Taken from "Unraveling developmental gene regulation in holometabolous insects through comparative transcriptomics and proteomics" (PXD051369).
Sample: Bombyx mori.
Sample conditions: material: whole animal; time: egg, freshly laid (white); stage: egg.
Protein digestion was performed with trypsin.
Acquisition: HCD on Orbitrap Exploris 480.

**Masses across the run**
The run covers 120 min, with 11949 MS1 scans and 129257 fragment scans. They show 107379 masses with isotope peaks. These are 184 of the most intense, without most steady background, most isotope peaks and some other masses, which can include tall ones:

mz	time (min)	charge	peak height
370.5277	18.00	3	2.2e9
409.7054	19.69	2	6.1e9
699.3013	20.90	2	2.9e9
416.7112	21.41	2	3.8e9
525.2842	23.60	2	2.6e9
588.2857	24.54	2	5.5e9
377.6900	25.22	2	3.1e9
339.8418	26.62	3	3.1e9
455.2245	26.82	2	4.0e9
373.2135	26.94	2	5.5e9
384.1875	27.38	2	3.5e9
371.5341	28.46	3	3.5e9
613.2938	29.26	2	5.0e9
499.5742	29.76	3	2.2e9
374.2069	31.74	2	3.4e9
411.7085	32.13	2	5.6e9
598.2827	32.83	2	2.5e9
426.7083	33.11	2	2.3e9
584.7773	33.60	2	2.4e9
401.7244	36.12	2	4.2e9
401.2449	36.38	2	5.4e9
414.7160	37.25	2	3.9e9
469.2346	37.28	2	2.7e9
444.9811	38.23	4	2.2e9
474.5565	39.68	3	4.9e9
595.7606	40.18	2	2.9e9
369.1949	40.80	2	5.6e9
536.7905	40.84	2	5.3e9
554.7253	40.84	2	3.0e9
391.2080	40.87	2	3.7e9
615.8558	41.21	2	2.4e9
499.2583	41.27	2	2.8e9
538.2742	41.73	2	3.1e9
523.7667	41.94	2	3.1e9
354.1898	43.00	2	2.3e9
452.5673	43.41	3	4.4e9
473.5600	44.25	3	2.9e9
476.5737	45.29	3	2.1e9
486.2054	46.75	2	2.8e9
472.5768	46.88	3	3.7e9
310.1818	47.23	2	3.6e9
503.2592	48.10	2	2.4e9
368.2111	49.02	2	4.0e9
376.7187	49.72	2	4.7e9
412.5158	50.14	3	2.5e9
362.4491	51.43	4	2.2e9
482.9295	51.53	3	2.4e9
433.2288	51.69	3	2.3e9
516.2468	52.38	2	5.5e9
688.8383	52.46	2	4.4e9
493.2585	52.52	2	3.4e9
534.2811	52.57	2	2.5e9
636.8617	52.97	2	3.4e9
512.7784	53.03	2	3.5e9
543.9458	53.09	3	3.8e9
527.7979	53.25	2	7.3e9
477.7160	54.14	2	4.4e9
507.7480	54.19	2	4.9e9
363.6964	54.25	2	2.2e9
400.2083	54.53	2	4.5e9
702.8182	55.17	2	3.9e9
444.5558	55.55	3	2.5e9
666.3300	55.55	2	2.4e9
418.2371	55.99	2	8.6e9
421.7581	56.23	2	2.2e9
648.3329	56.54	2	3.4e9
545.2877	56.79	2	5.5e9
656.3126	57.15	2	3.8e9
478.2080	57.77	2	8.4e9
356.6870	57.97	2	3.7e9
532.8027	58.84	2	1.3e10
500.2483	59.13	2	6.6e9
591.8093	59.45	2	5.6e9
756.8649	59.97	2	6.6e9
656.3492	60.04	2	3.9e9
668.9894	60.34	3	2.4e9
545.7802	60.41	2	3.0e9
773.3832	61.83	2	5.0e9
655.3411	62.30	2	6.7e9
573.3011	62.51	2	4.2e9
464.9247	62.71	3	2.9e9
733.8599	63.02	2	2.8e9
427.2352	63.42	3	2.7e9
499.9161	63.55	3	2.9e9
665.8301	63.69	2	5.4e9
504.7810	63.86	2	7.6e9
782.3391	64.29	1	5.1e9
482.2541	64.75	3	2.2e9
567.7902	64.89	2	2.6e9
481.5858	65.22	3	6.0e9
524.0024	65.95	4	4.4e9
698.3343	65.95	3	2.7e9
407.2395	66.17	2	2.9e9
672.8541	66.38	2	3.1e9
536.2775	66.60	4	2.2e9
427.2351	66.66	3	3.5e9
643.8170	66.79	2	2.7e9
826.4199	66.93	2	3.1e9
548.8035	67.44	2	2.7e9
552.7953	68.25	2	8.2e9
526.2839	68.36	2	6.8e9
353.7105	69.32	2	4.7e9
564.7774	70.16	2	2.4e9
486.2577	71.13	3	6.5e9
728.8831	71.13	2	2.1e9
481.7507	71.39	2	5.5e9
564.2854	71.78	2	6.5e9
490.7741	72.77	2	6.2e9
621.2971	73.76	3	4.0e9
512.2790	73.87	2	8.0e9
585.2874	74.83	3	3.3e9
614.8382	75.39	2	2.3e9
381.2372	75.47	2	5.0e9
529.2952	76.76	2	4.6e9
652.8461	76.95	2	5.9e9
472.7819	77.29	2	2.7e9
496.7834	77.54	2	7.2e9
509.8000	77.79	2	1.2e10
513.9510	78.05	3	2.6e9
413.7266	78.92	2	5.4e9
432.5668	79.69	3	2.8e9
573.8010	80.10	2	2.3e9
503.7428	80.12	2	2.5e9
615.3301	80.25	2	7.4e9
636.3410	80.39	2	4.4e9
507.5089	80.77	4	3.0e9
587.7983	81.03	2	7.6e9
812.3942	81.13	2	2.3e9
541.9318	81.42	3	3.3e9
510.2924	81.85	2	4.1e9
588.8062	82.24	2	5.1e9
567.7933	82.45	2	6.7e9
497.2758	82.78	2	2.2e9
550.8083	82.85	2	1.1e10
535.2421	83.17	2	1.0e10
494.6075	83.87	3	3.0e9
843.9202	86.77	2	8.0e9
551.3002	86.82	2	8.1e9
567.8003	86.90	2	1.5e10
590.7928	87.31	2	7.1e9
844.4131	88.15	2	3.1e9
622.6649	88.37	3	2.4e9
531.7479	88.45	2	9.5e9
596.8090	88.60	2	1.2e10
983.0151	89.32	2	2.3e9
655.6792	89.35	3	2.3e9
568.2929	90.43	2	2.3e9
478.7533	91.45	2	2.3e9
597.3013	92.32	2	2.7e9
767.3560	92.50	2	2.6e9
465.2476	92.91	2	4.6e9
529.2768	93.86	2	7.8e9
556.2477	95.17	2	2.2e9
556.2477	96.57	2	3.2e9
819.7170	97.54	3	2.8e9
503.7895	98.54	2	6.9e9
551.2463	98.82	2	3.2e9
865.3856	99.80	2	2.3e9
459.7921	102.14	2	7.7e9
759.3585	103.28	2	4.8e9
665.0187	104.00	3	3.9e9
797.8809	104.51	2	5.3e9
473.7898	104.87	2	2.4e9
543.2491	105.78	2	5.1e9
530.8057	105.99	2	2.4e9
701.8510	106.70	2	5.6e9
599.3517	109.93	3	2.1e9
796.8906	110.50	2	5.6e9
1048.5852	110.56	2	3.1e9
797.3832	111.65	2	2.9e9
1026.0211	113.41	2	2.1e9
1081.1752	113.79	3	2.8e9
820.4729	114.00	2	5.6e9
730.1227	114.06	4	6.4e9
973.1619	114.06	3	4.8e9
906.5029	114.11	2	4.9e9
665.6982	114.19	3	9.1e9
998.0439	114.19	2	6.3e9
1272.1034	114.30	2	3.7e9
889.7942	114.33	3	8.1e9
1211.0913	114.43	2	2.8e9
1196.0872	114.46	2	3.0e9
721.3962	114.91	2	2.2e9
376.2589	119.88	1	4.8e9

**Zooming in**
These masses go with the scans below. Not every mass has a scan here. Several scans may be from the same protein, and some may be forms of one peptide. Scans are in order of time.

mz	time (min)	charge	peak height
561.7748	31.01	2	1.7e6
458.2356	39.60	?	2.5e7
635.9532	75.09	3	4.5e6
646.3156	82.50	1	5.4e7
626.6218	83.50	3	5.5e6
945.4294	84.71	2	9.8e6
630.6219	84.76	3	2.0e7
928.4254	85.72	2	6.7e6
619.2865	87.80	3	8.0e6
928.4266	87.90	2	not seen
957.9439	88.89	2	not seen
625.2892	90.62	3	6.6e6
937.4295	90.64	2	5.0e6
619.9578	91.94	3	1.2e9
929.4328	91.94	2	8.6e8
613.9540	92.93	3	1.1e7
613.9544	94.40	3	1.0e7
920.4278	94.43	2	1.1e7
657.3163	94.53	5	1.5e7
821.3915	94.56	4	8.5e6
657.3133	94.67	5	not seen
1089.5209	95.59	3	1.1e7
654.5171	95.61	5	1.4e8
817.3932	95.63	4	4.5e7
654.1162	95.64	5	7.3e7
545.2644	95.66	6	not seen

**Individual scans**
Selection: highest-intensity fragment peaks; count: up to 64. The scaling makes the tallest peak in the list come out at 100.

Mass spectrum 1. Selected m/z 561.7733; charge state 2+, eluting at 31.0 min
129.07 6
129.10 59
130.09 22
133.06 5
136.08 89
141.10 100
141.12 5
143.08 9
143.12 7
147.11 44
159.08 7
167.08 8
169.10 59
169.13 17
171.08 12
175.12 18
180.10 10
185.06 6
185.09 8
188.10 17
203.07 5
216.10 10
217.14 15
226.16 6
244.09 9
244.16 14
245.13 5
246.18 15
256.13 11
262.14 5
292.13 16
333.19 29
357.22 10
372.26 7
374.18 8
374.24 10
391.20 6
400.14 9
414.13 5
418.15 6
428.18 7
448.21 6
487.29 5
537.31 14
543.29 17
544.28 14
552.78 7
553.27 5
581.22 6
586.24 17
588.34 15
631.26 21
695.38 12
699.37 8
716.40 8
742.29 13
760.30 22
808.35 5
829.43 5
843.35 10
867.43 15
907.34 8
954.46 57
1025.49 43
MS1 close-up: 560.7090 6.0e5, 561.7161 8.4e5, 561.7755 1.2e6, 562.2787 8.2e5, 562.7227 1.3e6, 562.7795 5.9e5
Interpreted peaks: 147.11 -> y1 | 246.18 -> y2 | 374.24 -> y3 | 537.31 -> y4 | 695.38 -> y6 | 867.43 -> y8 | 954.46 -> y9 | 1025.49 -> y10 | 169.10 -> b2 | 256.13 -> b3 | 428.18 -> b5 | 586.24 -> b7 | 129.10 -> y1-18 | 130.09 -> y1-17 | 357.22 -> y3-17 | 141.10 -> a2 | 553.27 -> precursor-17^2+ | 159.08 -> internal AS | 185.06 -> internal DS-18 | 203.07 -> internal DS | 216.10 -> internal ASG | 292.13 -> internal YQ | 136.08 -> imm Y
Putative IDs:
1. PASGDSAYQVK, 0.99

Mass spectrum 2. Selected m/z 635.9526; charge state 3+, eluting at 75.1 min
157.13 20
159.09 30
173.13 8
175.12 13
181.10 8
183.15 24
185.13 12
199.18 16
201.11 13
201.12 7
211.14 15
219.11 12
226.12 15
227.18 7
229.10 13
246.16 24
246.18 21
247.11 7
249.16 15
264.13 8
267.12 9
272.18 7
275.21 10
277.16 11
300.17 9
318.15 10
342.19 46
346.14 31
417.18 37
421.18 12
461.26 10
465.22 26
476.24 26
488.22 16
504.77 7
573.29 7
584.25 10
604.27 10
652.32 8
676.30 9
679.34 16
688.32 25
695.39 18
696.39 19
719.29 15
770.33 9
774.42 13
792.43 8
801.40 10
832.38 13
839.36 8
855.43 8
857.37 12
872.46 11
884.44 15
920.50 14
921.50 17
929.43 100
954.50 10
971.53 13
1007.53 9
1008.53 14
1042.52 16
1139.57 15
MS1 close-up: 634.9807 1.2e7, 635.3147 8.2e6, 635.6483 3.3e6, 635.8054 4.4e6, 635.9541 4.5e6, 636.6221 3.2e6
Interpreted peaks: 246.18 -> y2 | 476.24 -> y4 | 857.37 -> y6 | 573.29 -> b5 | 688.32 -> b6 | 801.40 -> b7 | 676.30 -> y5-18 | 839.36 -> y6-18 | 884.44 -> b8-18 | 159.09 -> imm W
Putative IDs:
1. KITDDDLTM[+15.9949]YW[+31.9898]DDVK, 0.40
2. other, 0.60

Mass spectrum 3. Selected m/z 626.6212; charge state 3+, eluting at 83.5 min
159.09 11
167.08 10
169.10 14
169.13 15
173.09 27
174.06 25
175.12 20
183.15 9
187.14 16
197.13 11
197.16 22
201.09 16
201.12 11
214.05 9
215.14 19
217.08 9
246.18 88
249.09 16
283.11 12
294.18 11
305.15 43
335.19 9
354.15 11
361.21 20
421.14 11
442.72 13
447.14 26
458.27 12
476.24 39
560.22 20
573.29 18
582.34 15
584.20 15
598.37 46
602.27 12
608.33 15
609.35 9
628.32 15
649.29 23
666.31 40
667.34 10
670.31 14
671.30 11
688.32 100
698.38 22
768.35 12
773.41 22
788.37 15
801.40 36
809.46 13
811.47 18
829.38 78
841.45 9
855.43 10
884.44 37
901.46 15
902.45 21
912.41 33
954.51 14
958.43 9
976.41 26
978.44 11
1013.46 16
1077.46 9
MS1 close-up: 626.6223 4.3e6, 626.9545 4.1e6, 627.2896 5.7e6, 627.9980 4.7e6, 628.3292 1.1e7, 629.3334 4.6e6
Interpreted peaks: 246.18 -> y2 | 361.21 -> y3 | 476.24 -> y4 | 666.31 -> y5 | 829.38 -> y6 | 976.41 -> y7 | 1077.46 -> y8 | 458.27 -> b4 | 573.29 -> b5 | 688.32 -> b6 | 801.40 -> b7 | 902.45 -> b8 | 649.29 -> y5-17 | 912.41 -> y7-64 | 1013.46 -> y8-64 | 670.31 -> b6-18 | 884.44 -> b8-18 | 442.72 -> b8-18^2+ | 773.41 -> a7 | 187.14 -> internal IT-28 | 197.13 -> internal IT-18 | 215.14 -> internal IT | 217.08 -> internal TD | 249.09 -> internal TM[+15.9949] | 354.15 -> internal YW[+3.9949] | 421.14 -> internal W[+3.9949]DD | 447.14 -> internal TDDD | 584.20 -> internal YW[+3.9949]DD | 159.09 -> imm W
Putative IDs:
1. KITDDDLTM[+15.9949]YW[+3.9949]DDVK, 0.90

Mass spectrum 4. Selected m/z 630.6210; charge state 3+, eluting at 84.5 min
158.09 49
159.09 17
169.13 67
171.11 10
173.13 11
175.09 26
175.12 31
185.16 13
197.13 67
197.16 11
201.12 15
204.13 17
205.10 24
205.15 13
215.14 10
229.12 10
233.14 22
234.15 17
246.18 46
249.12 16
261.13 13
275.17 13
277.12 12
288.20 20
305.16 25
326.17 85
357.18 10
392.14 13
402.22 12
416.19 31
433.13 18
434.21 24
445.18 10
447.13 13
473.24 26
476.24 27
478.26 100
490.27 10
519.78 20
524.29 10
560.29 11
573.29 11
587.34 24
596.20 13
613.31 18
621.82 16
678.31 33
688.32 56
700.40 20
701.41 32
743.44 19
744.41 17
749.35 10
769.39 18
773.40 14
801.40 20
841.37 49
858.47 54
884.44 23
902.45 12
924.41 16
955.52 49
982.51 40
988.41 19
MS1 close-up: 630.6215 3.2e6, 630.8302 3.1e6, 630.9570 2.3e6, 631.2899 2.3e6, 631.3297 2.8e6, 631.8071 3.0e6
Compared with scan 3, the neutral mass is about 12.00 Da heavier. The peaks in common include scan 3's b5, b6, b7, b8, y2 and y4. Moved by the same mass: scan 3's y5 to 678.31, y6 to 841.37, y7 to 988.41.
Interpreted peaks: 246.18 -> y2 | 476.24 -> y4 | 678.31 -> y5 | 841.37 -> y6 | 988.41 -> y7 | 573.29 -> b5 | 688.32 -> b6 | 801.40 -> b7 | 902.45 -> b8 | 924.41 -> y7-64 | 884.44 -> b8-18 | 773.40 -> a7 | 159.09 -> imm W
Putative IDs:
1. KITDDDLTM[+15.9949]YW[+15.9949]DDVK, 0.90

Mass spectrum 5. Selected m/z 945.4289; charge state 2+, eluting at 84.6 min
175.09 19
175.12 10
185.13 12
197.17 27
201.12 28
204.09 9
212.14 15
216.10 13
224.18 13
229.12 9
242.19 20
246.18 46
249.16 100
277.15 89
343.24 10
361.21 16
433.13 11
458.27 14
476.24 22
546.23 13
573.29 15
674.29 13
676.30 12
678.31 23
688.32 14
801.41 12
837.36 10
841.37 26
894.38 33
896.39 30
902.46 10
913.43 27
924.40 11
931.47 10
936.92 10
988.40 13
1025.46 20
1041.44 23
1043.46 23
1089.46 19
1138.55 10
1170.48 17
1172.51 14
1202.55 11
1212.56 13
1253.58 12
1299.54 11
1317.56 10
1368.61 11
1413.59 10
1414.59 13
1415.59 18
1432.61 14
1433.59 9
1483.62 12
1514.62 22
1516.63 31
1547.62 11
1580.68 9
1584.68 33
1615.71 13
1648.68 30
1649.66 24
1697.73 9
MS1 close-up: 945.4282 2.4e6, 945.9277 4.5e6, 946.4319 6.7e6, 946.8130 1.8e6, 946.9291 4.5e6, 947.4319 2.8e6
The same neutral mass as scan 4, at another charge and at about the same time. Recurring here: scan 4's b6, b7, b8, y2, y4, y5, y6 and y7.
Interpreted peaks: 246.18 -> y2 | 361.21 -> y3 | 476.24 -> y4 | 678.31 -> y5 | 841.37 -> y6 | 988.40 -> y7 | 1089.46 -> y8 | 1202.55 -> y9 | 1317.56 -> y10 | 1432.61 -> y11 | 1547.62 -> y12 | 1648.68 -> y13 | 242.19 -> b2 | 343.24 -> b3 | 458.27 -> b4 | 573.29 -> b5 | 688.32 -> b6 | 801.41 -> b7 | 902.46 -> b8 | 1212.56 -> b10 | 1025.46 -> y8-64 | 1138.55 -> y9-64 | 1253.58 -> y10-64 | 1299.54 -> y10-18 | 1414.59 -> y11-18 | 1415.59 -> y11-17 | 1483.62 -> y12-64 | 1584.68 -> y13-64 | 224.18 -> b2-18 | 1580.68 -> b13-64 | 913.43 -> precursor-64^2+ | 936.92 -> precursor-17^2+ | 433.13 -> internal W[+15.9949]DD
Putative IDs:
1. KITDDDLTM[+15.9949]YW[+15.9949]DDVK, 0.90

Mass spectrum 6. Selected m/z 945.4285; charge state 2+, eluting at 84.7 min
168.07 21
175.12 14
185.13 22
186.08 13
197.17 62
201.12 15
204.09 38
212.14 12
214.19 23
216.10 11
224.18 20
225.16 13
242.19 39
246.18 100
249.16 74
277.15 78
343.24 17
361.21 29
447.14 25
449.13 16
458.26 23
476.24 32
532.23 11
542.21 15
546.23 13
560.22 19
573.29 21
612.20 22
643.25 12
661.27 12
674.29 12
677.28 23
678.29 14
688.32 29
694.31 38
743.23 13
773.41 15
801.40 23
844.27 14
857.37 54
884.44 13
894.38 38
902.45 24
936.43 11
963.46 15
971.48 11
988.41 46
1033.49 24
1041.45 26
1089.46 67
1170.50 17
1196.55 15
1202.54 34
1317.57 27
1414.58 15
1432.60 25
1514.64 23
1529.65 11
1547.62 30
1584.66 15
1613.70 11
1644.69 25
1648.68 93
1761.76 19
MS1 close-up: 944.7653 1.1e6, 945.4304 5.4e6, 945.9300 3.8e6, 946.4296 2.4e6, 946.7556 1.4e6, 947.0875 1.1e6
Same precursor as scan 5 and at about the same time. A modification may sit on another residue here, which would move the fragments between the two sites. Shared peaks include that scan's y4, y7, y8, y9, y10, y11, y12 and y13.
Interpreted peaks: 246.18 -> y2 | 361.21 -> y3 | 476.24 -> y4 | 694.31 -> y5 | 857.37 -> y6 | 988.41 -> y7 | 1089.46 -> y8 | 1202.54 -> y9 | 1317.57 -> y10 | 1432.60 -> y11 | 1547.62 -> y12 | 1648.68 -> y13 | 1761.76 -> y14 | 242.19 -> b2 | 343.24 -> b3 | 458.26 -> b4 | 573.29 -> b5 | 688.32 -> b6 | 801.40 -> b7 | 902.45 -> b8 | 1033.49 -> b9 | 1196.55 -> b10 | 1529.65 -> b12 | 677.28 -> y5-17 | 1414.58 -> y11-18 | 224.18 -> b2-18 | 225.16 -> b2-17 | 884.44 -> b8-18 | 214.19 -> a2 | 773.41 -> a7 | 936.43 -> precursor-18^2+ | 447.14 -> internal TDDD | 449.13 -> internal W[+31.9898]DD | 612.20 -> internal YW[+31.9898]DD
Putative IDs:
1. KITDDDLTMYW[+31.9898]DDVK, 0.90

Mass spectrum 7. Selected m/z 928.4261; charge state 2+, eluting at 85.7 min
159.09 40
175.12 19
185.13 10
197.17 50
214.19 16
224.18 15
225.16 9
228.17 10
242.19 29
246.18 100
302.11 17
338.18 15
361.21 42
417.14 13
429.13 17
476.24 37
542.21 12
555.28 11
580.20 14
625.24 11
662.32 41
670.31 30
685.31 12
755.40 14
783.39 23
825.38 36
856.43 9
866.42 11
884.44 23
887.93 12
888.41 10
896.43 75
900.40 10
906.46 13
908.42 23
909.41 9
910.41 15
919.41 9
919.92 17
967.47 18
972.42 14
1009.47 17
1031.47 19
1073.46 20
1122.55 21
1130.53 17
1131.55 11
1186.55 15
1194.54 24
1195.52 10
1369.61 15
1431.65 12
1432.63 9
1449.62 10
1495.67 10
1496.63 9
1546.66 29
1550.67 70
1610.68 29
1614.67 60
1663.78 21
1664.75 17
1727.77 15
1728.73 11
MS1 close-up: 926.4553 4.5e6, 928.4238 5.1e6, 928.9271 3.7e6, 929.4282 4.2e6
Interpreted peaks: 246.18 -> y2 | 361.21 -> y3 | 476.24 -> y4 | 662.32 -> y5 | 825.38 -> y6 | 972.42 -> y7 | 1073.46 -> y8 | 1186.55 -> y9 | 1614.67 -> y13 | 242.19 -> b2 | 555.28 -> b5 | 670.31 -> b6 | 783.39 -> b7 | 884.44 -> b8 | 1031.47 -> b9 | 1194.54 -> b10 | 1610.68 -> b13 | 228.17 -> y2-18 | 908.42 -> y7-64 | 1009.47 -> y8-64 | 1122.55 -> y9-64 | 1449.62 -> y12-64 | 1550.67 -> y13-64 | 224.18 -> b2-18 | 225.16 -> b2-17 | 866.42 -> b8-18 | 1130.53 -> b10-64 | 1546.66 -> b13-64 | 214.19 -> a2 | 755.40 -> a7 | 896.43 -> precursor-64^2+ | 919.41 -> precursor-18^2+ | 919.92 -> precursor-17^2+ | 302.11 -> internal WD | 417.14 -> internal WDD | 429.13 -> internal TD[-18.0106]DD | 580.20 -> internal YWDD | 159.09 -> imm W
Putative IDs:
1. KITD[-18.0106]DDLTM[+15.9949]YWDDVK, 0.30
2. KITDD[-18.0106]DLTM[+15.9949]YWDDVK, 0.25
3. KIT[-18.0106]DDDLTM[+15.9949]YWDDVK, 0.25
4. KITDDD[-18.0106]LTM[+15.9949]YWDDVK, 0.10
The fragments leave the site open.

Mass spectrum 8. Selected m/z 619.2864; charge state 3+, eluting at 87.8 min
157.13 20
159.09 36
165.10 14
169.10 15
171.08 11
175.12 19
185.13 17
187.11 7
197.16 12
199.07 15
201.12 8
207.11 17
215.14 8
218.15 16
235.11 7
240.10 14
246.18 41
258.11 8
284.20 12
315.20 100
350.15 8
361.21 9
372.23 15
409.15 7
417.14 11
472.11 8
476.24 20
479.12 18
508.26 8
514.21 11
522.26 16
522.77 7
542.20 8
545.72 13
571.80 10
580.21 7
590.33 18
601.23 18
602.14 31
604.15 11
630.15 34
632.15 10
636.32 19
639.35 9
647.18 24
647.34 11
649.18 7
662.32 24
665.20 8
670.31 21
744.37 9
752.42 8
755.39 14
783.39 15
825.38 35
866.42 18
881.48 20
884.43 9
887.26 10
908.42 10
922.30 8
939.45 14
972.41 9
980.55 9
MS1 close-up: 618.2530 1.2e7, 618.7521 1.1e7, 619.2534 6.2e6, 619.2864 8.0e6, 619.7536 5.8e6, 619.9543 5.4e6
Interpreted peaks: 246.18 -> y2 | 361.21 -> y3 | 476.24 -> y4 | 662.32 -> y5 | 825.38 -> y6 | 972.41 -> y7 | 670.31 -> b6 | 783.39 -> b7 | 884.43 -> b8 | 908.42 -> y7-64 | 866.42 -> b8-18 | 755.39 -> a7 | 417.14 -> internal WDD | 580.21 -> internal YWDD | 159.09 -> imm W
Putative IDs:
1. KITD[-18.0106]DDLTM[+15.9949]YWDDVK, 0.25
2. KITDD[-18.0106]DLTM[+15.9949]YWDDVK, 0.25
3. KITDDD[-18.0106]LTM[+15.9949]YWDDVK, 0.25
4. KIT[-18.0106]DDDLTM[+15.9949]YWDDVK, 0.20
The fragments leave the site open.

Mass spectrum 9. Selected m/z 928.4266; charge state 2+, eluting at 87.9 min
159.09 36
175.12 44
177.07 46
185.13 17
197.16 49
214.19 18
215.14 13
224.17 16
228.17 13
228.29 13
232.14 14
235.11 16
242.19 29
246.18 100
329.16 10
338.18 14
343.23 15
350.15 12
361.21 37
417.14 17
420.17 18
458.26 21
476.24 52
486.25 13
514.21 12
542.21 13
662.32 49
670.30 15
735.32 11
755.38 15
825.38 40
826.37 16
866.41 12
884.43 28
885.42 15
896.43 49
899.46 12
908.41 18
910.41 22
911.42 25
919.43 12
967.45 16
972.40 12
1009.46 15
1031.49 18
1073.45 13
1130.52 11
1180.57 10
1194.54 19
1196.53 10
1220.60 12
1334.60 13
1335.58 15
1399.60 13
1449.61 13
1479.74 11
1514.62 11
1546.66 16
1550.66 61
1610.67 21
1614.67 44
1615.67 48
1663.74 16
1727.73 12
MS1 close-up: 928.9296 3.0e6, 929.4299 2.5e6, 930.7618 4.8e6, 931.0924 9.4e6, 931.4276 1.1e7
Interpreted peaks: 246.18 -> y2 | 361.21 -> y3 | 476.24 -> y4 | 662.32 -> y5 | 825.38 -> y6 | 972.40 -> y7 | 1073.45 -> y8 | 1614.67 -> y13 | 1727.73 -> y14 | 242.19 -> b2 | 343.23 -> b3 | 458.26 -> b4 | 670.30 -> b6 | 884.43 -> b8 | 1031.49 -> b9 | 1194.54 -> b10 | 1610.67 -> b13 | 228.17 -> y2-18 | 908.41 -> y7-64 | 1009.46 -> y8-64 | 1334.60 -> y11-64 | 1550.66 -> y13-64 | 1663.74 -> y14-64 | 224.17 -> b2-18 | 866.41 -> b8-18 | 1546.66 -> b13-64 | 214.19 -> a2 | 896.43 -> precursor-64^2+ | 919.43 -> precursor-18^2+ | 215.14 -> internal IT | 350.15 -> internal YW | 417.14 -> internal WDD | 159.09 -> imm W | 1615.67 -> y13 iso1
Putative IDs:
1. KITDD[-18.0106]DLTM[+15.9949]YWDDVK, 0.40
2. KITDDD[-18.0106]LTM[+15.9949]YWDDVK, 0.40
3. KITD[-18.0106]DDLTM[+15.9949]YWDDVK, 0.05
The fragments leave the site open.

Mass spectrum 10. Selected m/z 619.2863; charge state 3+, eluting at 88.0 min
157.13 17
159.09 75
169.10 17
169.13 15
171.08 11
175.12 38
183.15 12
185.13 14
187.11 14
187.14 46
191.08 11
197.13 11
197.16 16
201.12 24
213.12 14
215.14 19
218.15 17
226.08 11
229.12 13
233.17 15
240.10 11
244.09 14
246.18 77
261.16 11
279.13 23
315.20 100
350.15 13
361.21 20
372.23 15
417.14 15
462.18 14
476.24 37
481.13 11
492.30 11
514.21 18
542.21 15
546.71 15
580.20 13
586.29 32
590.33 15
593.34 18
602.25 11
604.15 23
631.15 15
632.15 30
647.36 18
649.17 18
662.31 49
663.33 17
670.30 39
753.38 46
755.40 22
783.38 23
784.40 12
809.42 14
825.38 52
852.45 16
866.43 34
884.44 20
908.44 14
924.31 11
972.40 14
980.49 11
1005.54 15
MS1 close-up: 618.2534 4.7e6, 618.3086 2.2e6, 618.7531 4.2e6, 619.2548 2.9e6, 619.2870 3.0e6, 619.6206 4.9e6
Interpreted peaks: 246.18 -> y2 | 361.21 -> y3 | 476.24 -> y4 | 662.31 -> y5 | 825.38 -> y6 | 972.40 -> y7 | 670.30 -> b6 | 783.38 -> b7 | 884.44 -> b8 | 866.43 -> b8-18 | 755.40 -> a7 | 417.14 -> internal WDD | 159.09 -> imm W
Putative IDs:
1. KITD[-18.0106]DDLTM[+15.9949]YWDDVK, 0.25
2. KITDD[-18.0106]DLTM[+15.9949]YWDDVK, 0.25
3. KITDDD[-18.0106]LTM[+15.9949]YWDDVK, 0.25
4. KIT[-18.0106]DDDLTM[+15.9949]YWDDVK, 0.20
The fragments leave the site open.

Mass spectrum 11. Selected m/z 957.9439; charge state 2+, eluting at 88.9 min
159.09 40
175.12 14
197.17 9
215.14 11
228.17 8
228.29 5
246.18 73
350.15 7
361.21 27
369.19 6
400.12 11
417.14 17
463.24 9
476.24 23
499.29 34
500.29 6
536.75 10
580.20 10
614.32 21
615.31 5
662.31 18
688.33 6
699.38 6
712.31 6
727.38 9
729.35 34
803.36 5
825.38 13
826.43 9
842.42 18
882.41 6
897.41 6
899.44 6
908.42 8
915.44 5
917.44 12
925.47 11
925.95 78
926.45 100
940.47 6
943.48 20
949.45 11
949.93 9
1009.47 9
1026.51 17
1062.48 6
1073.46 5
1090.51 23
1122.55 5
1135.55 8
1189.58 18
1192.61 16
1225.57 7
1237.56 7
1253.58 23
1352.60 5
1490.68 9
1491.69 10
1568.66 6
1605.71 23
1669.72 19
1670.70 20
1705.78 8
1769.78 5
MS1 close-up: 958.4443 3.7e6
Interpreted peaks: 246.18 -> y2 | 361.21 -> y3 | 476.24 -> y4 | 662.31 -> y5 | 825.38 -> y6 | 688.33 -> b6 | 1090.51 -> b9 | 1253.58 -> b10 | 1669.72 -> b13 | 228.17 -> y2-18 | 1769.78 -> y14-17 | 1073.46 -> b9-17 | 536.75 -> b9-18^2+ | 949.45 -> precursor-17^2+ | 417.14 -> internal WDD | 580.20 -> internal YWDD | 159.09 -> imm W
Putative IDs:
1. KITDDDLTM[+57.0215]YWDDVK, 0.20
2. K[+57.0215]ITDDDLTMYWDDVK, 0.15
3. other, 0.65
The fragments leave the site open.

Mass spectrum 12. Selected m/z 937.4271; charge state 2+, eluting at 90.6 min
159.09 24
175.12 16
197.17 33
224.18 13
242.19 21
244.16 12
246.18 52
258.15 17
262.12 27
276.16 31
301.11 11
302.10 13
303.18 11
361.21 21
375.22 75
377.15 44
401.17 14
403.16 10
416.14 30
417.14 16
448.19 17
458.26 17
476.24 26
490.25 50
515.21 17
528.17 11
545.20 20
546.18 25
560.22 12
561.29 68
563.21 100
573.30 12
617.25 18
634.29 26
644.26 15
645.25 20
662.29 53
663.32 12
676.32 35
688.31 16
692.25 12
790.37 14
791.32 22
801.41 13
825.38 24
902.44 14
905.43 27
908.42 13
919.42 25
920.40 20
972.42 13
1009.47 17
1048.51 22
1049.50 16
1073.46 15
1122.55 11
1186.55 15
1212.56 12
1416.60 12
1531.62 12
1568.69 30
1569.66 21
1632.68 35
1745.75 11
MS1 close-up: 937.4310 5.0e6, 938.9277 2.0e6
Relative to scan 4, this peptide measures about 16.00 Da lighter. Recurring here: scan 4's b5, b6, b7, b8, y2 and y4. Shifted by that mass: that scan's y6 to 825.38, y7 to 972.42.
Interpreted peaks: 246.18 -> y2 | 361.21 -> y3 | 476.24 -> y4 | 825.38 -> y6 | 972.42 -> y7 | 1073.46 -> y8 | 1186.55 -> y9 | 1416.60 -> y11 | 1531.62 -> y12 | 1632.68 -> y13 | 1745.75 -> y14 | 242.19 -> b2 | 458.26 -> b4 | 573.30 -> b5 | 688.31 -> b6 | 801.41 -> b7 | 902.44 -> b8 | 1049.50 -> b9 | 1212.56 -> b10 | 908.42 -> y7-64 | 1122.55 -> y9-64 | 224.18 -> b2-18 | 905.43 -> precursor-64^2+ | 417.14 -> internal WDD | 159.09 -> imm W
Putative IDs:
1. KITDDDLTM[+15.9949]YWDDVK, 0.99

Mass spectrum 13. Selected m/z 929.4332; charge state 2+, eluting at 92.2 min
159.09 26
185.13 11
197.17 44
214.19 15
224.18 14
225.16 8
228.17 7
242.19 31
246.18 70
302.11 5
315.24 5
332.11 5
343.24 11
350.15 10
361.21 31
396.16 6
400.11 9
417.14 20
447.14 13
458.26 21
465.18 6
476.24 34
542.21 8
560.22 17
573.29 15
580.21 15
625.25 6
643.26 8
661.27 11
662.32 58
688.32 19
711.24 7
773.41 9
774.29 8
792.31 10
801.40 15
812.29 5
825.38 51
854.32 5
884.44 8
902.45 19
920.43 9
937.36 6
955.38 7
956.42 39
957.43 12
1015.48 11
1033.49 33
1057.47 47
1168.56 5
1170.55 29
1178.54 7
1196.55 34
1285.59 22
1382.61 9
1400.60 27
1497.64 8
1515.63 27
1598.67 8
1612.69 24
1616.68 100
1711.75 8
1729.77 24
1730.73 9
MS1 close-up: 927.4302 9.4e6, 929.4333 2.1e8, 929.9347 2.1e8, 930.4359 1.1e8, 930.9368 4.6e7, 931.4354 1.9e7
Against scan 12, the neutral mass is about 15.99 Da lighter. Recurring here: that scan's b5, b6, b7, b8, y2, y3, y4 and y6. Shifted by that mass: that scan's b9 to 1033.49, b10 to 1196.55, y7 to 956.42, y8 to 1057.47, y9 to 1170.55.
Interpreted peaks: 246.18 -> y2 | 361.21 -> y3 | 476.24 -> y4 | 662.32 -> y5 | 825.38 -> y6 | 956.42 -> y7 | 1057.47 -> y8 | 1170.55 -> y9 | 1285.59 -> y10 | 1400.60 -> y11 | 1515.63 -> y12 | 1616.68 -> y13 | 1729.77 -> y14 | 242.19 -> b2 | 343.24 -> b3 | 458.26 -> b4 | 573.29 -> b5 | 688.32 -> b6 | 801.40 -> b7 | 902.45 -> b8 | 1033.49 -> b9 | 1196.55 -> b10 | 1612.69 -> b13 | 1711.75 -> b14 | 228.17 -> y2-18 | 1598.67 -> y13-18 | 224.18 -> b2-18 | 225.16 -> b2-17 | 884.44 -> b8-18 | 1015.48 -> b9-18 | 1178.54 -> b10-18 | 214.19 -> a2 | 315.24 -> a3 | 773.41 -> a7 | 1168.56 -> a10 | 920.43 -> precursor-18^2+ | 302.11 -> internal WD | 332.11 -> internal TDD | 350.15 -> internal YW | 396.16 -> internal TMY | 417.14 -> internal WDD | 447.14 -> internal TDDD | 465.18 -> internal YWD | 580.21 -> internal YWDD | 159.09 -> imm W
Putative IDs:
1. KITDDDLTMYWDDVK, 0.99

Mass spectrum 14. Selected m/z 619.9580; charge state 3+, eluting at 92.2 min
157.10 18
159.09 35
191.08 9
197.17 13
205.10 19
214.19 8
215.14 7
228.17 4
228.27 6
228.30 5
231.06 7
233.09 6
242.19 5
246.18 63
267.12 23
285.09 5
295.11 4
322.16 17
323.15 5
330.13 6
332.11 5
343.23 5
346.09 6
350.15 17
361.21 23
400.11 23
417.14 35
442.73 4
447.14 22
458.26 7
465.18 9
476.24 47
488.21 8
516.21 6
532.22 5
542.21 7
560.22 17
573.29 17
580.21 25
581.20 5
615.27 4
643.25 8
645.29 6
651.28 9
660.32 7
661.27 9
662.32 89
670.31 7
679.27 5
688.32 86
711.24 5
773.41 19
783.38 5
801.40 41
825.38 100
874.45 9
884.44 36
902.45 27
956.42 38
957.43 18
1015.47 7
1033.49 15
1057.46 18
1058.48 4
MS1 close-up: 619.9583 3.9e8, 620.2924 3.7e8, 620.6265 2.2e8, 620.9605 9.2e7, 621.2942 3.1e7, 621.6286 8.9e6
The same neutral mass as scan 13, in a different charge state and at about the same time. Recurring here: that scan's b9, y2, y3, y4, y5, y6, y7 and y8.
Interpreted peaks: 246.18 -> y2 | 361.21 -> y3 | 476.24 -> y4 | 662.32 -> y5 | 825.38 -> y6 | 956.42 -> y7 | 1057.46 -> y8 | 242.19 -> b2 | 343.23 -> b3 | 458.26 -> b4 | 573.29 -> b5 | 688.32 -> b6 | 801.40 -> b7 | 902.45 -> b8 | 1033.49 -> b9 | 228.17 -> y2-18 | 645.29 -> y5-17 | 323.15 -> y5-17^2+ | 670.31 -> b6-18 | 884.44 -> b8-18 | 442.73 -> b8-18^2+ | 1015.47 -> b9-18 | 214.19 -> a2 | 660.32 -> a6 | 773.41 -> a7 | 874.45 -> a8 | 205.10 -> internal TM-28 | 215.14 -> internal IT | 231.06 -> internal DD | 233.09 -> internal TM | 322.16 -> internal YW-28 | 332.11 -> internal TDD | 346.09 -> internal DDD | 350.15 -> internal YW | 417.14 -> internal WDD | 447.14 -> internal TDDD | 465.18 -> internal YWD | 580.21 -> internal YWDD | 159.09 -> imm W
Putative IDs:
1. KITDDDLTMYWDDVK, 0.99

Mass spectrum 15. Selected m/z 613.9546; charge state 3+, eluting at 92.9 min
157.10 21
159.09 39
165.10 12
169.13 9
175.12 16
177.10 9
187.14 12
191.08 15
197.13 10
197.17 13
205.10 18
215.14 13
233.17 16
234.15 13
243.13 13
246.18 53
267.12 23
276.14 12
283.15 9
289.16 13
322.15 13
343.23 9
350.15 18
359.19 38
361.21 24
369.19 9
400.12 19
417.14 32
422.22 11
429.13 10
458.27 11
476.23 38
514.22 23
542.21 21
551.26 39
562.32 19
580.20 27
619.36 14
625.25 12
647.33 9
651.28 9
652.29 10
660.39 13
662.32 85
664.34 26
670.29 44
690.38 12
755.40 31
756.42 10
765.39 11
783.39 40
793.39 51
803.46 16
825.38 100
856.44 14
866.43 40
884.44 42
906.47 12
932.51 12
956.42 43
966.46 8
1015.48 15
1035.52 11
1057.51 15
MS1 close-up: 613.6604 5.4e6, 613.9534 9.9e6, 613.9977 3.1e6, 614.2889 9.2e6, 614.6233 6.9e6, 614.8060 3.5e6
Interpreted peaks: 246.18 -> y2 | 361.21 -> y3 | 476.23 -> y4 | 662.32 -> y5 | 825.38 -> y6 | 956.42 -> y7 | 343.23 -> b3 | 783.39 -> b7 | 884.44 -> b8 | 1015.48 -> b9 | 652.29 -> b6-18 | 866.43 -> b8-18 | 755.40 -> a7 | 856.44 -> a8 | 187.14 -> internal IT-28 | 197.13 -> internal IT-18 | 215.14 -> internal IT | 350.15 -> internal YW | 417.14 -> internal WDD | 429.13 -> internal TDD[-18.0106]D | 580.20 -> internal YWDD | 159.09 -> imm W
Putative IDs:
1. KITDD[-18.0106]DLTMYWDDVK, 0.35
2. KITDDD[-18.0106]LTMYWDDVK, 0.35
3. KITD[-18.0106]DDLTMYWDDVK, 0.15
4. other, 0.15
The fragments leave the site open.

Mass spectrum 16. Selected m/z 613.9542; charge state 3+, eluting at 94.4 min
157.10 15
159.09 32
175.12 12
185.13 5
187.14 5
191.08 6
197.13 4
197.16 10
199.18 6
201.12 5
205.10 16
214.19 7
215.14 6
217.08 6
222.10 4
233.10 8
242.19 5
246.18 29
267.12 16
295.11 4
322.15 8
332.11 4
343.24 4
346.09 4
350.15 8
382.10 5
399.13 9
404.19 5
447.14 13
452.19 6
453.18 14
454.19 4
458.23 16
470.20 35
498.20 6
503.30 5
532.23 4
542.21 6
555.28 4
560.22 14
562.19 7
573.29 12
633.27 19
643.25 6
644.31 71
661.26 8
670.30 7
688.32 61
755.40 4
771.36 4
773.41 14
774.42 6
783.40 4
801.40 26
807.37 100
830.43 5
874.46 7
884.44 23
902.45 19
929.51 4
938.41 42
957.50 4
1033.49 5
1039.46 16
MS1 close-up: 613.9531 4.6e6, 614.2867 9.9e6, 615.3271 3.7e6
Interpreted peaks: 246.18 -> y2 | 644.31 -> y5 | 807.37 -> y6 | 404.19 -> y6^2+ | 938.41 -> y7 | 1039.46 -> y8 | 242.19 -> b2 | 343.24 -> b3 | 573.29 -> b5 | 688.32 -> b6 | 801.40 -> b7 | 902.45 -> b8 | 1033.49 -> b9 | 555.28 -> b5-18 | 670.30 -> b6-18 | 783.40 -> b7-18 | 884.44 -> b8-18 | 214.19 -> a2 | 773.41 -> a7 | 874.46 -> a8 | 187.14 -> internal IT-28 | 197.13 -> internal IT-18 | 205.10 -> internal TM-28 | 215.14 -> internal IT | 217.08 -> internal TD | 233.10 -> internal TM | 267.12 -> internal MY-28 | 295.11 -> internal MY | 322.15 -> internal YW-28 | 332.11 -> internal TDD | 346.09 -> internal DDD | 350.15 -> internal YW | 399.13 -> internal WD[-18.0106]D | 447.14 -> internal TDDD | 498.20 -> internal WD[-18.0106]DV | 562.19 -> internal YWD[-18.0106]D | 159.09 -> imm W
Putative IDs:
1. KITDDDLTMYWD[-18.0106]DVK, 0.45
2. KITDDDLTMYWDD[-18.0106]VK, 0.45
The fragments leave the site open.

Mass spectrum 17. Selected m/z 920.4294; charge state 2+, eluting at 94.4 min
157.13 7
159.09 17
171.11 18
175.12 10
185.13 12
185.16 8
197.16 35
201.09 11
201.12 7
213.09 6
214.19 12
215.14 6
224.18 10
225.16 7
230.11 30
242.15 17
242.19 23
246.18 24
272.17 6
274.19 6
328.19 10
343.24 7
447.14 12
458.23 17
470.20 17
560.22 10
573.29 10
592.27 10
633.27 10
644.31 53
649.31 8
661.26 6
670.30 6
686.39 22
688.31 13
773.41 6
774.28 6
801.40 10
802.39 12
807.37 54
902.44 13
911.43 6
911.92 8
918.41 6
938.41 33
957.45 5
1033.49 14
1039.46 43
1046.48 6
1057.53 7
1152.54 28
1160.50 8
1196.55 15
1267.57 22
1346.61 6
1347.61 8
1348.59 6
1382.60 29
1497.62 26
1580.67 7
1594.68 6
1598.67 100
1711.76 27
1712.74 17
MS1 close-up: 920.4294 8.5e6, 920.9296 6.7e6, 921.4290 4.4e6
Interpreted peaks: 246.18 -> y2 | 644.31 -> y5 | 807.37 -> y6 | 938.41 -> y7 | 1039.46 -> y8 | 1152.54 -> y9 | 1267.57 -> y10 | 1382.60 -> y11 | 1497.62 -> y12 | 1598.67 -> y13 | 1711.76 -> y14 | 242.19 -> b2 | 343.24 -> b3 | 573.29 -> b5 | 688.31 -> b6 | 801.40 -> b7 | 902.44 -> b8 | 1033.49 -> b9 | 1196.55 -> b10 | 1594.68 -> b13 | 1580.67 -> y13-18 | 224.18 -> b2-18 | 225.16 -> b2-17 | 670.30 -> b6-18 | 214.19 -> a2 | 773.41 -> a7 | 911.43 -> precursor-18^2+ | 911.92 -> precursor-17^2+ | 215.14 -> internal IT | 447.14 -> internal TDDD | 159.09 -> imm W
Putative IDs:
1. KITDDDLTMYWD[-18.0106]DVK, 0.45
2. KITDDDLTMYWDD[-18.0106]VK, 0.45
The fragments leave the site open.

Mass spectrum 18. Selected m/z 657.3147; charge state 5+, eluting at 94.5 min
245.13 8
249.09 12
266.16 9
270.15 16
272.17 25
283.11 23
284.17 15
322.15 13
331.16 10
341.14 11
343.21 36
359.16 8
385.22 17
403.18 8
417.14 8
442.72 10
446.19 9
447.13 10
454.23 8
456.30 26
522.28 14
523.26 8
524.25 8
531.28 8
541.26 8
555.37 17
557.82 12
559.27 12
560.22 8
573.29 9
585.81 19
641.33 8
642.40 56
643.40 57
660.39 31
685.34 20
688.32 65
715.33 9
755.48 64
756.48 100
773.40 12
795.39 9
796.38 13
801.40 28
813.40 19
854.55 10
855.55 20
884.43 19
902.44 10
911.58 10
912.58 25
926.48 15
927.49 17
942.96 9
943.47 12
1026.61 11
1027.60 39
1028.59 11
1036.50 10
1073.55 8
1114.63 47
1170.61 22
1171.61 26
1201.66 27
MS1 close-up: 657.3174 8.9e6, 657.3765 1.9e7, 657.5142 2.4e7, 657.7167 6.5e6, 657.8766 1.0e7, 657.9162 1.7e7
Relative to scan 5, the neutral mass is about 1392.69 Da heavier. Shared peaks include scan 5's b5, b6, b7 and b8.
Interpreted peaks: 284.17 -> y2 | 385.22 -> y3 | 522.28 -> y4 | 685.34 -> y5 | 813.40 -> y6 | 926.48 -> y7 | 1073.55 -> y8 | 1170.61 -> y9 | 585.81 -> y9^2+ | 942.96 -> y15^2+ | 573.29 -> b5 | 688.32 -> b6 | 801.40 -> b7 | 902.44 -> b8 | 266.16 -> y2-18 | 795.39 -> y6-18 | 796.38 -> y6-17 | 641.33 -> y10-17^2+ | 884.43 -> b8-18 | 442.72 -> b8-18^2+ | 773.40 -> a7 | 417.14 -> internal WDD | 927.49 -> y7 iso1 | 1171.61 -> y9 iso1
Putative IDs:
1. KITDDDLTM[+15.9949]YWDDVKEQPFLQYHTHK, 0.99

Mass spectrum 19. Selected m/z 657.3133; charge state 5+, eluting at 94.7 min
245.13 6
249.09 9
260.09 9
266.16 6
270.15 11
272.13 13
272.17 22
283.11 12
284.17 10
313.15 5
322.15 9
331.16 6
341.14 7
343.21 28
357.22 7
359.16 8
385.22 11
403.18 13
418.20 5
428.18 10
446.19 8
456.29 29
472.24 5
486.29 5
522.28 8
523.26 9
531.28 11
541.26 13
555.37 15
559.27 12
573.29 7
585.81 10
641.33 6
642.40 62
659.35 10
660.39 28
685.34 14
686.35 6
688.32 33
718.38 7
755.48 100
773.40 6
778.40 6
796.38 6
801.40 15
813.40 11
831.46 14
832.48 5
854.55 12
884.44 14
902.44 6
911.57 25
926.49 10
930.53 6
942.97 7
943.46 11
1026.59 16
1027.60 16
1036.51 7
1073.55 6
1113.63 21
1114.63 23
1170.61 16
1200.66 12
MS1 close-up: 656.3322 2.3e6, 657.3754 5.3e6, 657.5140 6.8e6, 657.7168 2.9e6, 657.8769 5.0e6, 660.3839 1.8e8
The same precursor as scan 18 and at about the same time. Shared peaks include scan 18's y4, y5, y6, y7, y8, y9, y9^2+ and y15^2+.
Interpreted peaks: 284.17 -> y2 | 385.22 -> y3 | 522.28 -> y4 | 685.34 -> y5 | 813.40 -> y6 | 926.49 -> y7 | 1073.55 -> y8 | 1170.61 -> y9 | 585.81 -> y9^2+ | 778.40 -> y12^2+ | 942.97 -> y15^2+ | 573.29 -> b5 | 688.32 -> b6 | 801.40 -> b7 | 902.44 -> b8 | 266.16 -> y2-18 | 796.38 -> y6-17 | 641.33 -> y10-17^2+ | 884.44 -> b8-18 | 472.24 -> internal DVKE
Putative IDs:
1. KITDDDLTM[+15.9949]YWDDVKEQPFLQYHTHK, 0.99

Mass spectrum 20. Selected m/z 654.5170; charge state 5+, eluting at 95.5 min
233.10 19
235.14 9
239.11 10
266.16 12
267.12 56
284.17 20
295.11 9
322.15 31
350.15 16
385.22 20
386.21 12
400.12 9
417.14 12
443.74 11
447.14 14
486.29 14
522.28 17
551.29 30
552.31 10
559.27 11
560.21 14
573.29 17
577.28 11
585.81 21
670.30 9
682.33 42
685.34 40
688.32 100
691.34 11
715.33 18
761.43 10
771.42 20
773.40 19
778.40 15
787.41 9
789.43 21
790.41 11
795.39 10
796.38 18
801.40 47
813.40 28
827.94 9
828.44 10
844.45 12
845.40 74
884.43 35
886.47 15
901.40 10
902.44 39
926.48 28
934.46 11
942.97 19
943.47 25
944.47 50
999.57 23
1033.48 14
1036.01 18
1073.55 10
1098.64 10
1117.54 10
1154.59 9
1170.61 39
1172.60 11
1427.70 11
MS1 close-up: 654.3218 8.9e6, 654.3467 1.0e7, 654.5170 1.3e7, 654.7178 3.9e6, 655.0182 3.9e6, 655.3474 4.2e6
Interpreted peaks: 284.17 -> y2 | 385.22 -> y3 | 522.28 -> y4 | 685.34 -> y5 | 813.40 -> y6 | 926.48 -> y7 | 1073.55 -> y8 | 1170.61 -> y9 | 585.81 -> y9^2+ | 1427.70 -> y11 | 778.40 -> y12^2+ | 827.94 -> y13^2+ | 942.97 -> y15^2+ | 1036.01 -> y16^2+ | 1117.54 -> y17^2+ | 573.29 -> b5 | 688.32 -> b6 | 801.40 -> b7 | 902.44 -> b8 | 1033.48 -> b9 | 266.16 -> y2-18 | 795.39 -> y6-18 | 796.38 -> y6-17 | 934.46 -> y15-17^2+ | 670.30 -> b6-18 | 884.43 -> b8-18 | 773.40 -> a7 | 233.10 -> internal TM | 239.11 -> internal HT | 267.12 -> internal MY-28 | 295.11 -> internal MY | 322.15 -> internal YW-28 | 350.15 -> internal YW | 417.14 -> internal WDD | 447.14 -> internal TDDD | 828.44 -> y13^2+ iso1 | 943.47 -> y15^2+ iso1
Putative IDs:
1. KITDDDLTMYWDDVKEQPFLQYHTHK picked at isotope +2, 0.99

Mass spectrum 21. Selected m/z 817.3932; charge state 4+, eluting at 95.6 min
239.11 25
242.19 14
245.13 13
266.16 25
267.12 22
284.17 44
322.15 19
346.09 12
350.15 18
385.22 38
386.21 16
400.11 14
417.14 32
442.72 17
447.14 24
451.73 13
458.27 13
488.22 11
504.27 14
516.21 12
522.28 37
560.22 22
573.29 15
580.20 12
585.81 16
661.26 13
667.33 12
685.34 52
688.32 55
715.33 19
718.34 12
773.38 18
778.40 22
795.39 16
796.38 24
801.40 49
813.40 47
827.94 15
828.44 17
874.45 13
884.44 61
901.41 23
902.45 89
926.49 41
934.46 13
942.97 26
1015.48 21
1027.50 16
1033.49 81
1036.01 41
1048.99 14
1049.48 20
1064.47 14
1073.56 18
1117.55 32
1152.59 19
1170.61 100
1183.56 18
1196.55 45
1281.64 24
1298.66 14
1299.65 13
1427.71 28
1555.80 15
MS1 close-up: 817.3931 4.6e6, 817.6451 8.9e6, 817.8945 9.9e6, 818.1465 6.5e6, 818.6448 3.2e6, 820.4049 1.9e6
Relative to scan 19, the neutral mass is about 15.99 Da lighter. Recurring here: scan 19's y5, y6, y7, y8, y9, y9^2+, y12^2+ and y15^2+.
Interpreted peaks: 284.17 -> y2 | 385.22 -> y3 | 522.28 -> y4 | 685.34 -> y5 | 813.40 -> y6 | 926.49 -> y7 | 1073.56 -> y8 | 1170.61 -> y9 | 585.81 -> y9^2+ | 1298.66 -> y10 | 1427.71 -> y11 | 1555.80 -> y12 | 778.40 -> y12^2+ | 827.94 -> y13^2+ | 942.97 -> y15^2+ | 1036.01 -> y16^2+ | 242.19 -> b2 | 573.29 -> b5 | 688.32 -> b6 | 801.40 -> b7 | 902.45 -> b8 | 451.73 -> b8^2+ | 1033.49 -> b9 | 1196.55 -> b10 | 1048.99 -> b17^2+ | 266.16 -> y2-18 | 504.27 -> y4-18 | 667.33 -> y5-18 | 795.39 -> y6-18 | 796.38 -> y6-17 | 1152.59 -> y9-18 | 1281.64 -> y10-17 | 934.46 -> y15-17^2+ | 1027.50 -> y16-17^2+ | 884.44 -> b8-18 | 442.72 -> b8-18^2+ | 1015.48 -> b9-18 | 874.45 -> a8 | 239.11 -> internal HT | 245.13 -> internal PF | 322.15 -> internal YW-28 | 346.09 -> internal DDD | 350.15 -> internal YW | 386.21 -> internal KEQ | 417.14 -> internal WDD | 447.14 -> internal TDDD | 516.21 -> internal WDDV | 580.20 -> internal YWDD | 828.44 -> y13^2+ iso1
Putative IDs:
1. KITDDDLTMYWDDVKEQPFLQYHTHK, 0.99

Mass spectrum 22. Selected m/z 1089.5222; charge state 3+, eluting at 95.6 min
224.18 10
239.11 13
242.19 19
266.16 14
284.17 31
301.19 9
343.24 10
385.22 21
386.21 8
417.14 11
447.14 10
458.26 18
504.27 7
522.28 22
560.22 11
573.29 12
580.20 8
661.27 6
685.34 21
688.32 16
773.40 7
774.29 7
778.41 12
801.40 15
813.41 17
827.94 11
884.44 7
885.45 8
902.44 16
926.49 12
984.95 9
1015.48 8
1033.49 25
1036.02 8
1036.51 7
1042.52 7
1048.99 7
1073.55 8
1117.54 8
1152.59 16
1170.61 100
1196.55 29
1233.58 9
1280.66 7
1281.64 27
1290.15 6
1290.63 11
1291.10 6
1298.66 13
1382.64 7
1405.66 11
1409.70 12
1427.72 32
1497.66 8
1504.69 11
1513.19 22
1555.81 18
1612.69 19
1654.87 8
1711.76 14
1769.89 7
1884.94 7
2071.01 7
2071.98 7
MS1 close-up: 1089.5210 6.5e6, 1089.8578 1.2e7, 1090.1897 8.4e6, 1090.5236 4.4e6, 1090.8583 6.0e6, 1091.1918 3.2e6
The same neutral mass as scan 21, in a different charge state and at about the same time. The peaks in common include that scan's y8, y9, y10, y11, y12, y12^2+, y13^2+ and y16^2+.
Interpreted peaks: 284.17 -> y2 | 385.22 -> y3 | 522.28 -> y4 | 685.34 -> y5 | 813.41 -> y6 | 926.49 -> y7 | 1073.55 -> y8 | 1170.61 -> y9 | 1298.66 -> y10 | 1427.72 -> y11 | 1555.81 -> y12 | 778.41 -> y12^2+ | 1654.87 -> y13 | 827.94 -> y13^2+ | 1769.89 -> y14 | 885.45 -> y14^2+ | 1884.94 -> y15 | 2071.01 -> y16 | 1036.02 -> y16^2+ | 1117.54 -> y17^2+ | 1233.58 -> y19^2+ | 1513.19 -> y24^2+ | 242.19 -> b2 | 343.24 -> b3 | 458.26 -> b4 | 573.29 -> b5 | 688.32 -> b6 | 801.40 -> b7 | 902.44 -> b8 | 1033.49 -> b9 | 1196.55 -> b10 | 1382.64 -> b11 | 1497.66 -> b12 | 1612.69 -> b13 | 1711.76 -> b14 | 984.95 -> b16^2+ | 1048.99 -> b17^2+ | 266.16 -> y2-18 | 504.27 -> y4-18 | 1152.59 -> y9-18 | 1280.66 -> y10-18 | 1281.64 -> y10-17 | 1409.70 -> y11-18 | 1504.69 -> y24-17^2+ | 224.18 -> b2-18 | 884.44 -> b8-18 | 1015.48 -> b9-18 | 239.11 -> internal HT | 417.14 -> internal WDD | 447.14 -> internal TDDD | 580.20 -> internal YWDD
Putative IDs:
1. KITDDDLTMYWDDVKEQPFLQYHTHK, 0.99

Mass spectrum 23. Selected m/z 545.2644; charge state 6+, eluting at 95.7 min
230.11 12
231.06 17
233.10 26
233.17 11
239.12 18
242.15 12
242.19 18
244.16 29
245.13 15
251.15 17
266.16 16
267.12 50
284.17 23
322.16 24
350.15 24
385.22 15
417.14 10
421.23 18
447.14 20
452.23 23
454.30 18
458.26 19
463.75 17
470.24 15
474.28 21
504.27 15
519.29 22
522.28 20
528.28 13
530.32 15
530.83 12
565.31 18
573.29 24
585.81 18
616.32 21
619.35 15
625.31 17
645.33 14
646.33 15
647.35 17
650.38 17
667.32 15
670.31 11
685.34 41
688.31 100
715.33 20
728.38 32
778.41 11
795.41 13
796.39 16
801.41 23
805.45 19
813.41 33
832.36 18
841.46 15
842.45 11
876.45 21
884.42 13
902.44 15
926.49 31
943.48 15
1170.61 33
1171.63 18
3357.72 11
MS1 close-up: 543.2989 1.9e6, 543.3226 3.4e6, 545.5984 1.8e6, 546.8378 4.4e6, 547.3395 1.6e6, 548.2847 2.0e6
The same neutral mass as scan 21, at another charge and at about the same time. The peaks in common include that scan's y3, y4, y5, y6, y7, y9, y9^2+ and y12^2+.
Interpreted peaks: 284.17 -> y2 | 385.22 -> y3 | 522.28 -> y4 | 685.34 -> y5 | 813.41 -> y6 | 926.49 -> y7 | 463.75 -> y7^2+ | 1170.61 -> y9 | 585.81 -> y9^2+ | 778.41 -> y12^2+ | 242.19 -> b2 | 458.26 -> b4 | 573.29 -> b5 | 688.31 -> b6 | 801.41 -> b7 | 902.44 -> b8 | 266.16 -> y2-18 | 504.27 -> y4-18 | 796.39 -> y6-17 | 528.28 -> y8-18^2+ | 876.45 -> y14-18^2+ | 670.31 -> b6-18 | 231.06 -> internal DD | 233.10 -> internal TM | 239.12 -> internal HT | 242.15 -> internal LQ | 245.13 -> internal PF | 322.16 -> internal YW-28 | 350.15 -> internal YW | 417.14 -> internal WDD | 447.14 -> internal TDDD
Putative IDs:
1. KITDDDLTMYWDDVKEQPFLQYHTHK, 0.99

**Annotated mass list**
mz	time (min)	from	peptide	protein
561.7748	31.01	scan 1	PASGDSAYQVK	VG
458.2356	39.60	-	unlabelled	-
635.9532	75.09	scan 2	KITDDDLTM[+15.9949]YW[+31.9898]DDVK (only a guess)	VG, if the peptide is right
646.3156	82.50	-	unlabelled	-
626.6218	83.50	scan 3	KITDDDLTM[+15.9949]YW[+3.9949]DDVK	VG
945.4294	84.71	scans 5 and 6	KITDDDLTMYW[+31.9898]DDVK	VG
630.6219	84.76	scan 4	KITDDDLTM[+15.9949]YW[+15.9949]DDVK	VG
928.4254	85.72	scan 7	KITD[-18.0106]DDLTM[+15.9949]YWDDVK (site uncertain)	VG
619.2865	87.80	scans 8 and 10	KITD[-18.0106]DDLTM[+15.9949]YWDDVK (site uncertain)	VG
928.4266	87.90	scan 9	KITDD[-18.0106]DLTM[+15.9949]YWDDVK (site uncertain)	VG
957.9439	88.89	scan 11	KITDDDLTM[+57.0215]YWDDVK (only a guess)	VG, if the peptide is right
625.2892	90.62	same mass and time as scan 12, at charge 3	KITDDDLTM[+15.9949]YWDDVK	VG
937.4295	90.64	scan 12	KITDDDLTM[+15.9949]YWDDVK	VG
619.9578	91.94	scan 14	KITDDDLTMYWDDVK	VG
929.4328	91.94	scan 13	KITDDDLTMYWDDVK	VG
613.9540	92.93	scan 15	KITDD[-18.0106]DLTMYWDDVK (site uncertain)	VG
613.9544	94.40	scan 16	KITDDDLTMYWD[-18.0106]DVK (site uncertain)	VG
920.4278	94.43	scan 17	KITDDDLTMYWD[-18.0106]DVK (site uncertain)	VG
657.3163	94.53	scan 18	KITDDDLTM[+15.9949]YWDDVKEQPFLQYHTHK	VG
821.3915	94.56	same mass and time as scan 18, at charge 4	KITDDDLTM[+15.9949]YWDDVKEQPFLQYHTHK	VG
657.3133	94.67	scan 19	KITDDDLTM[+15.9949]YWDDVKEQPFLQYHTHK	VG
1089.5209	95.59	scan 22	KITDDDLTMYWDDVKEQPFLQYHTHK	VG
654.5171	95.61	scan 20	KITDDDLTMYWDDVKEQPFLQYHTHK picked at isotope +2	VG
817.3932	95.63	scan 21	KITDDDLTMYWDDVKEQPFLQYHTHK	VG
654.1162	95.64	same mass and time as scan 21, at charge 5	KITDDDLTMYWDDVKEQPFLQYHTHK	VG
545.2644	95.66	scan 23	KITDDDLTMYWDDVKEQPFLQYHTHK	VG

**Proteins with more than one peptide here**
- Scans 1, 3, 4, 5, 6, 7, 8, 9, 10, 12, 13, 14, 15, 16, 17, 18, 19, 20, 21, 22 and 23: 3 peptides of Vitellogenin (VG, Q27309). These scans cover residues 1523-1533 and 1540-1565 of its 1782 residues. Scans 2 and 11 may belong here too.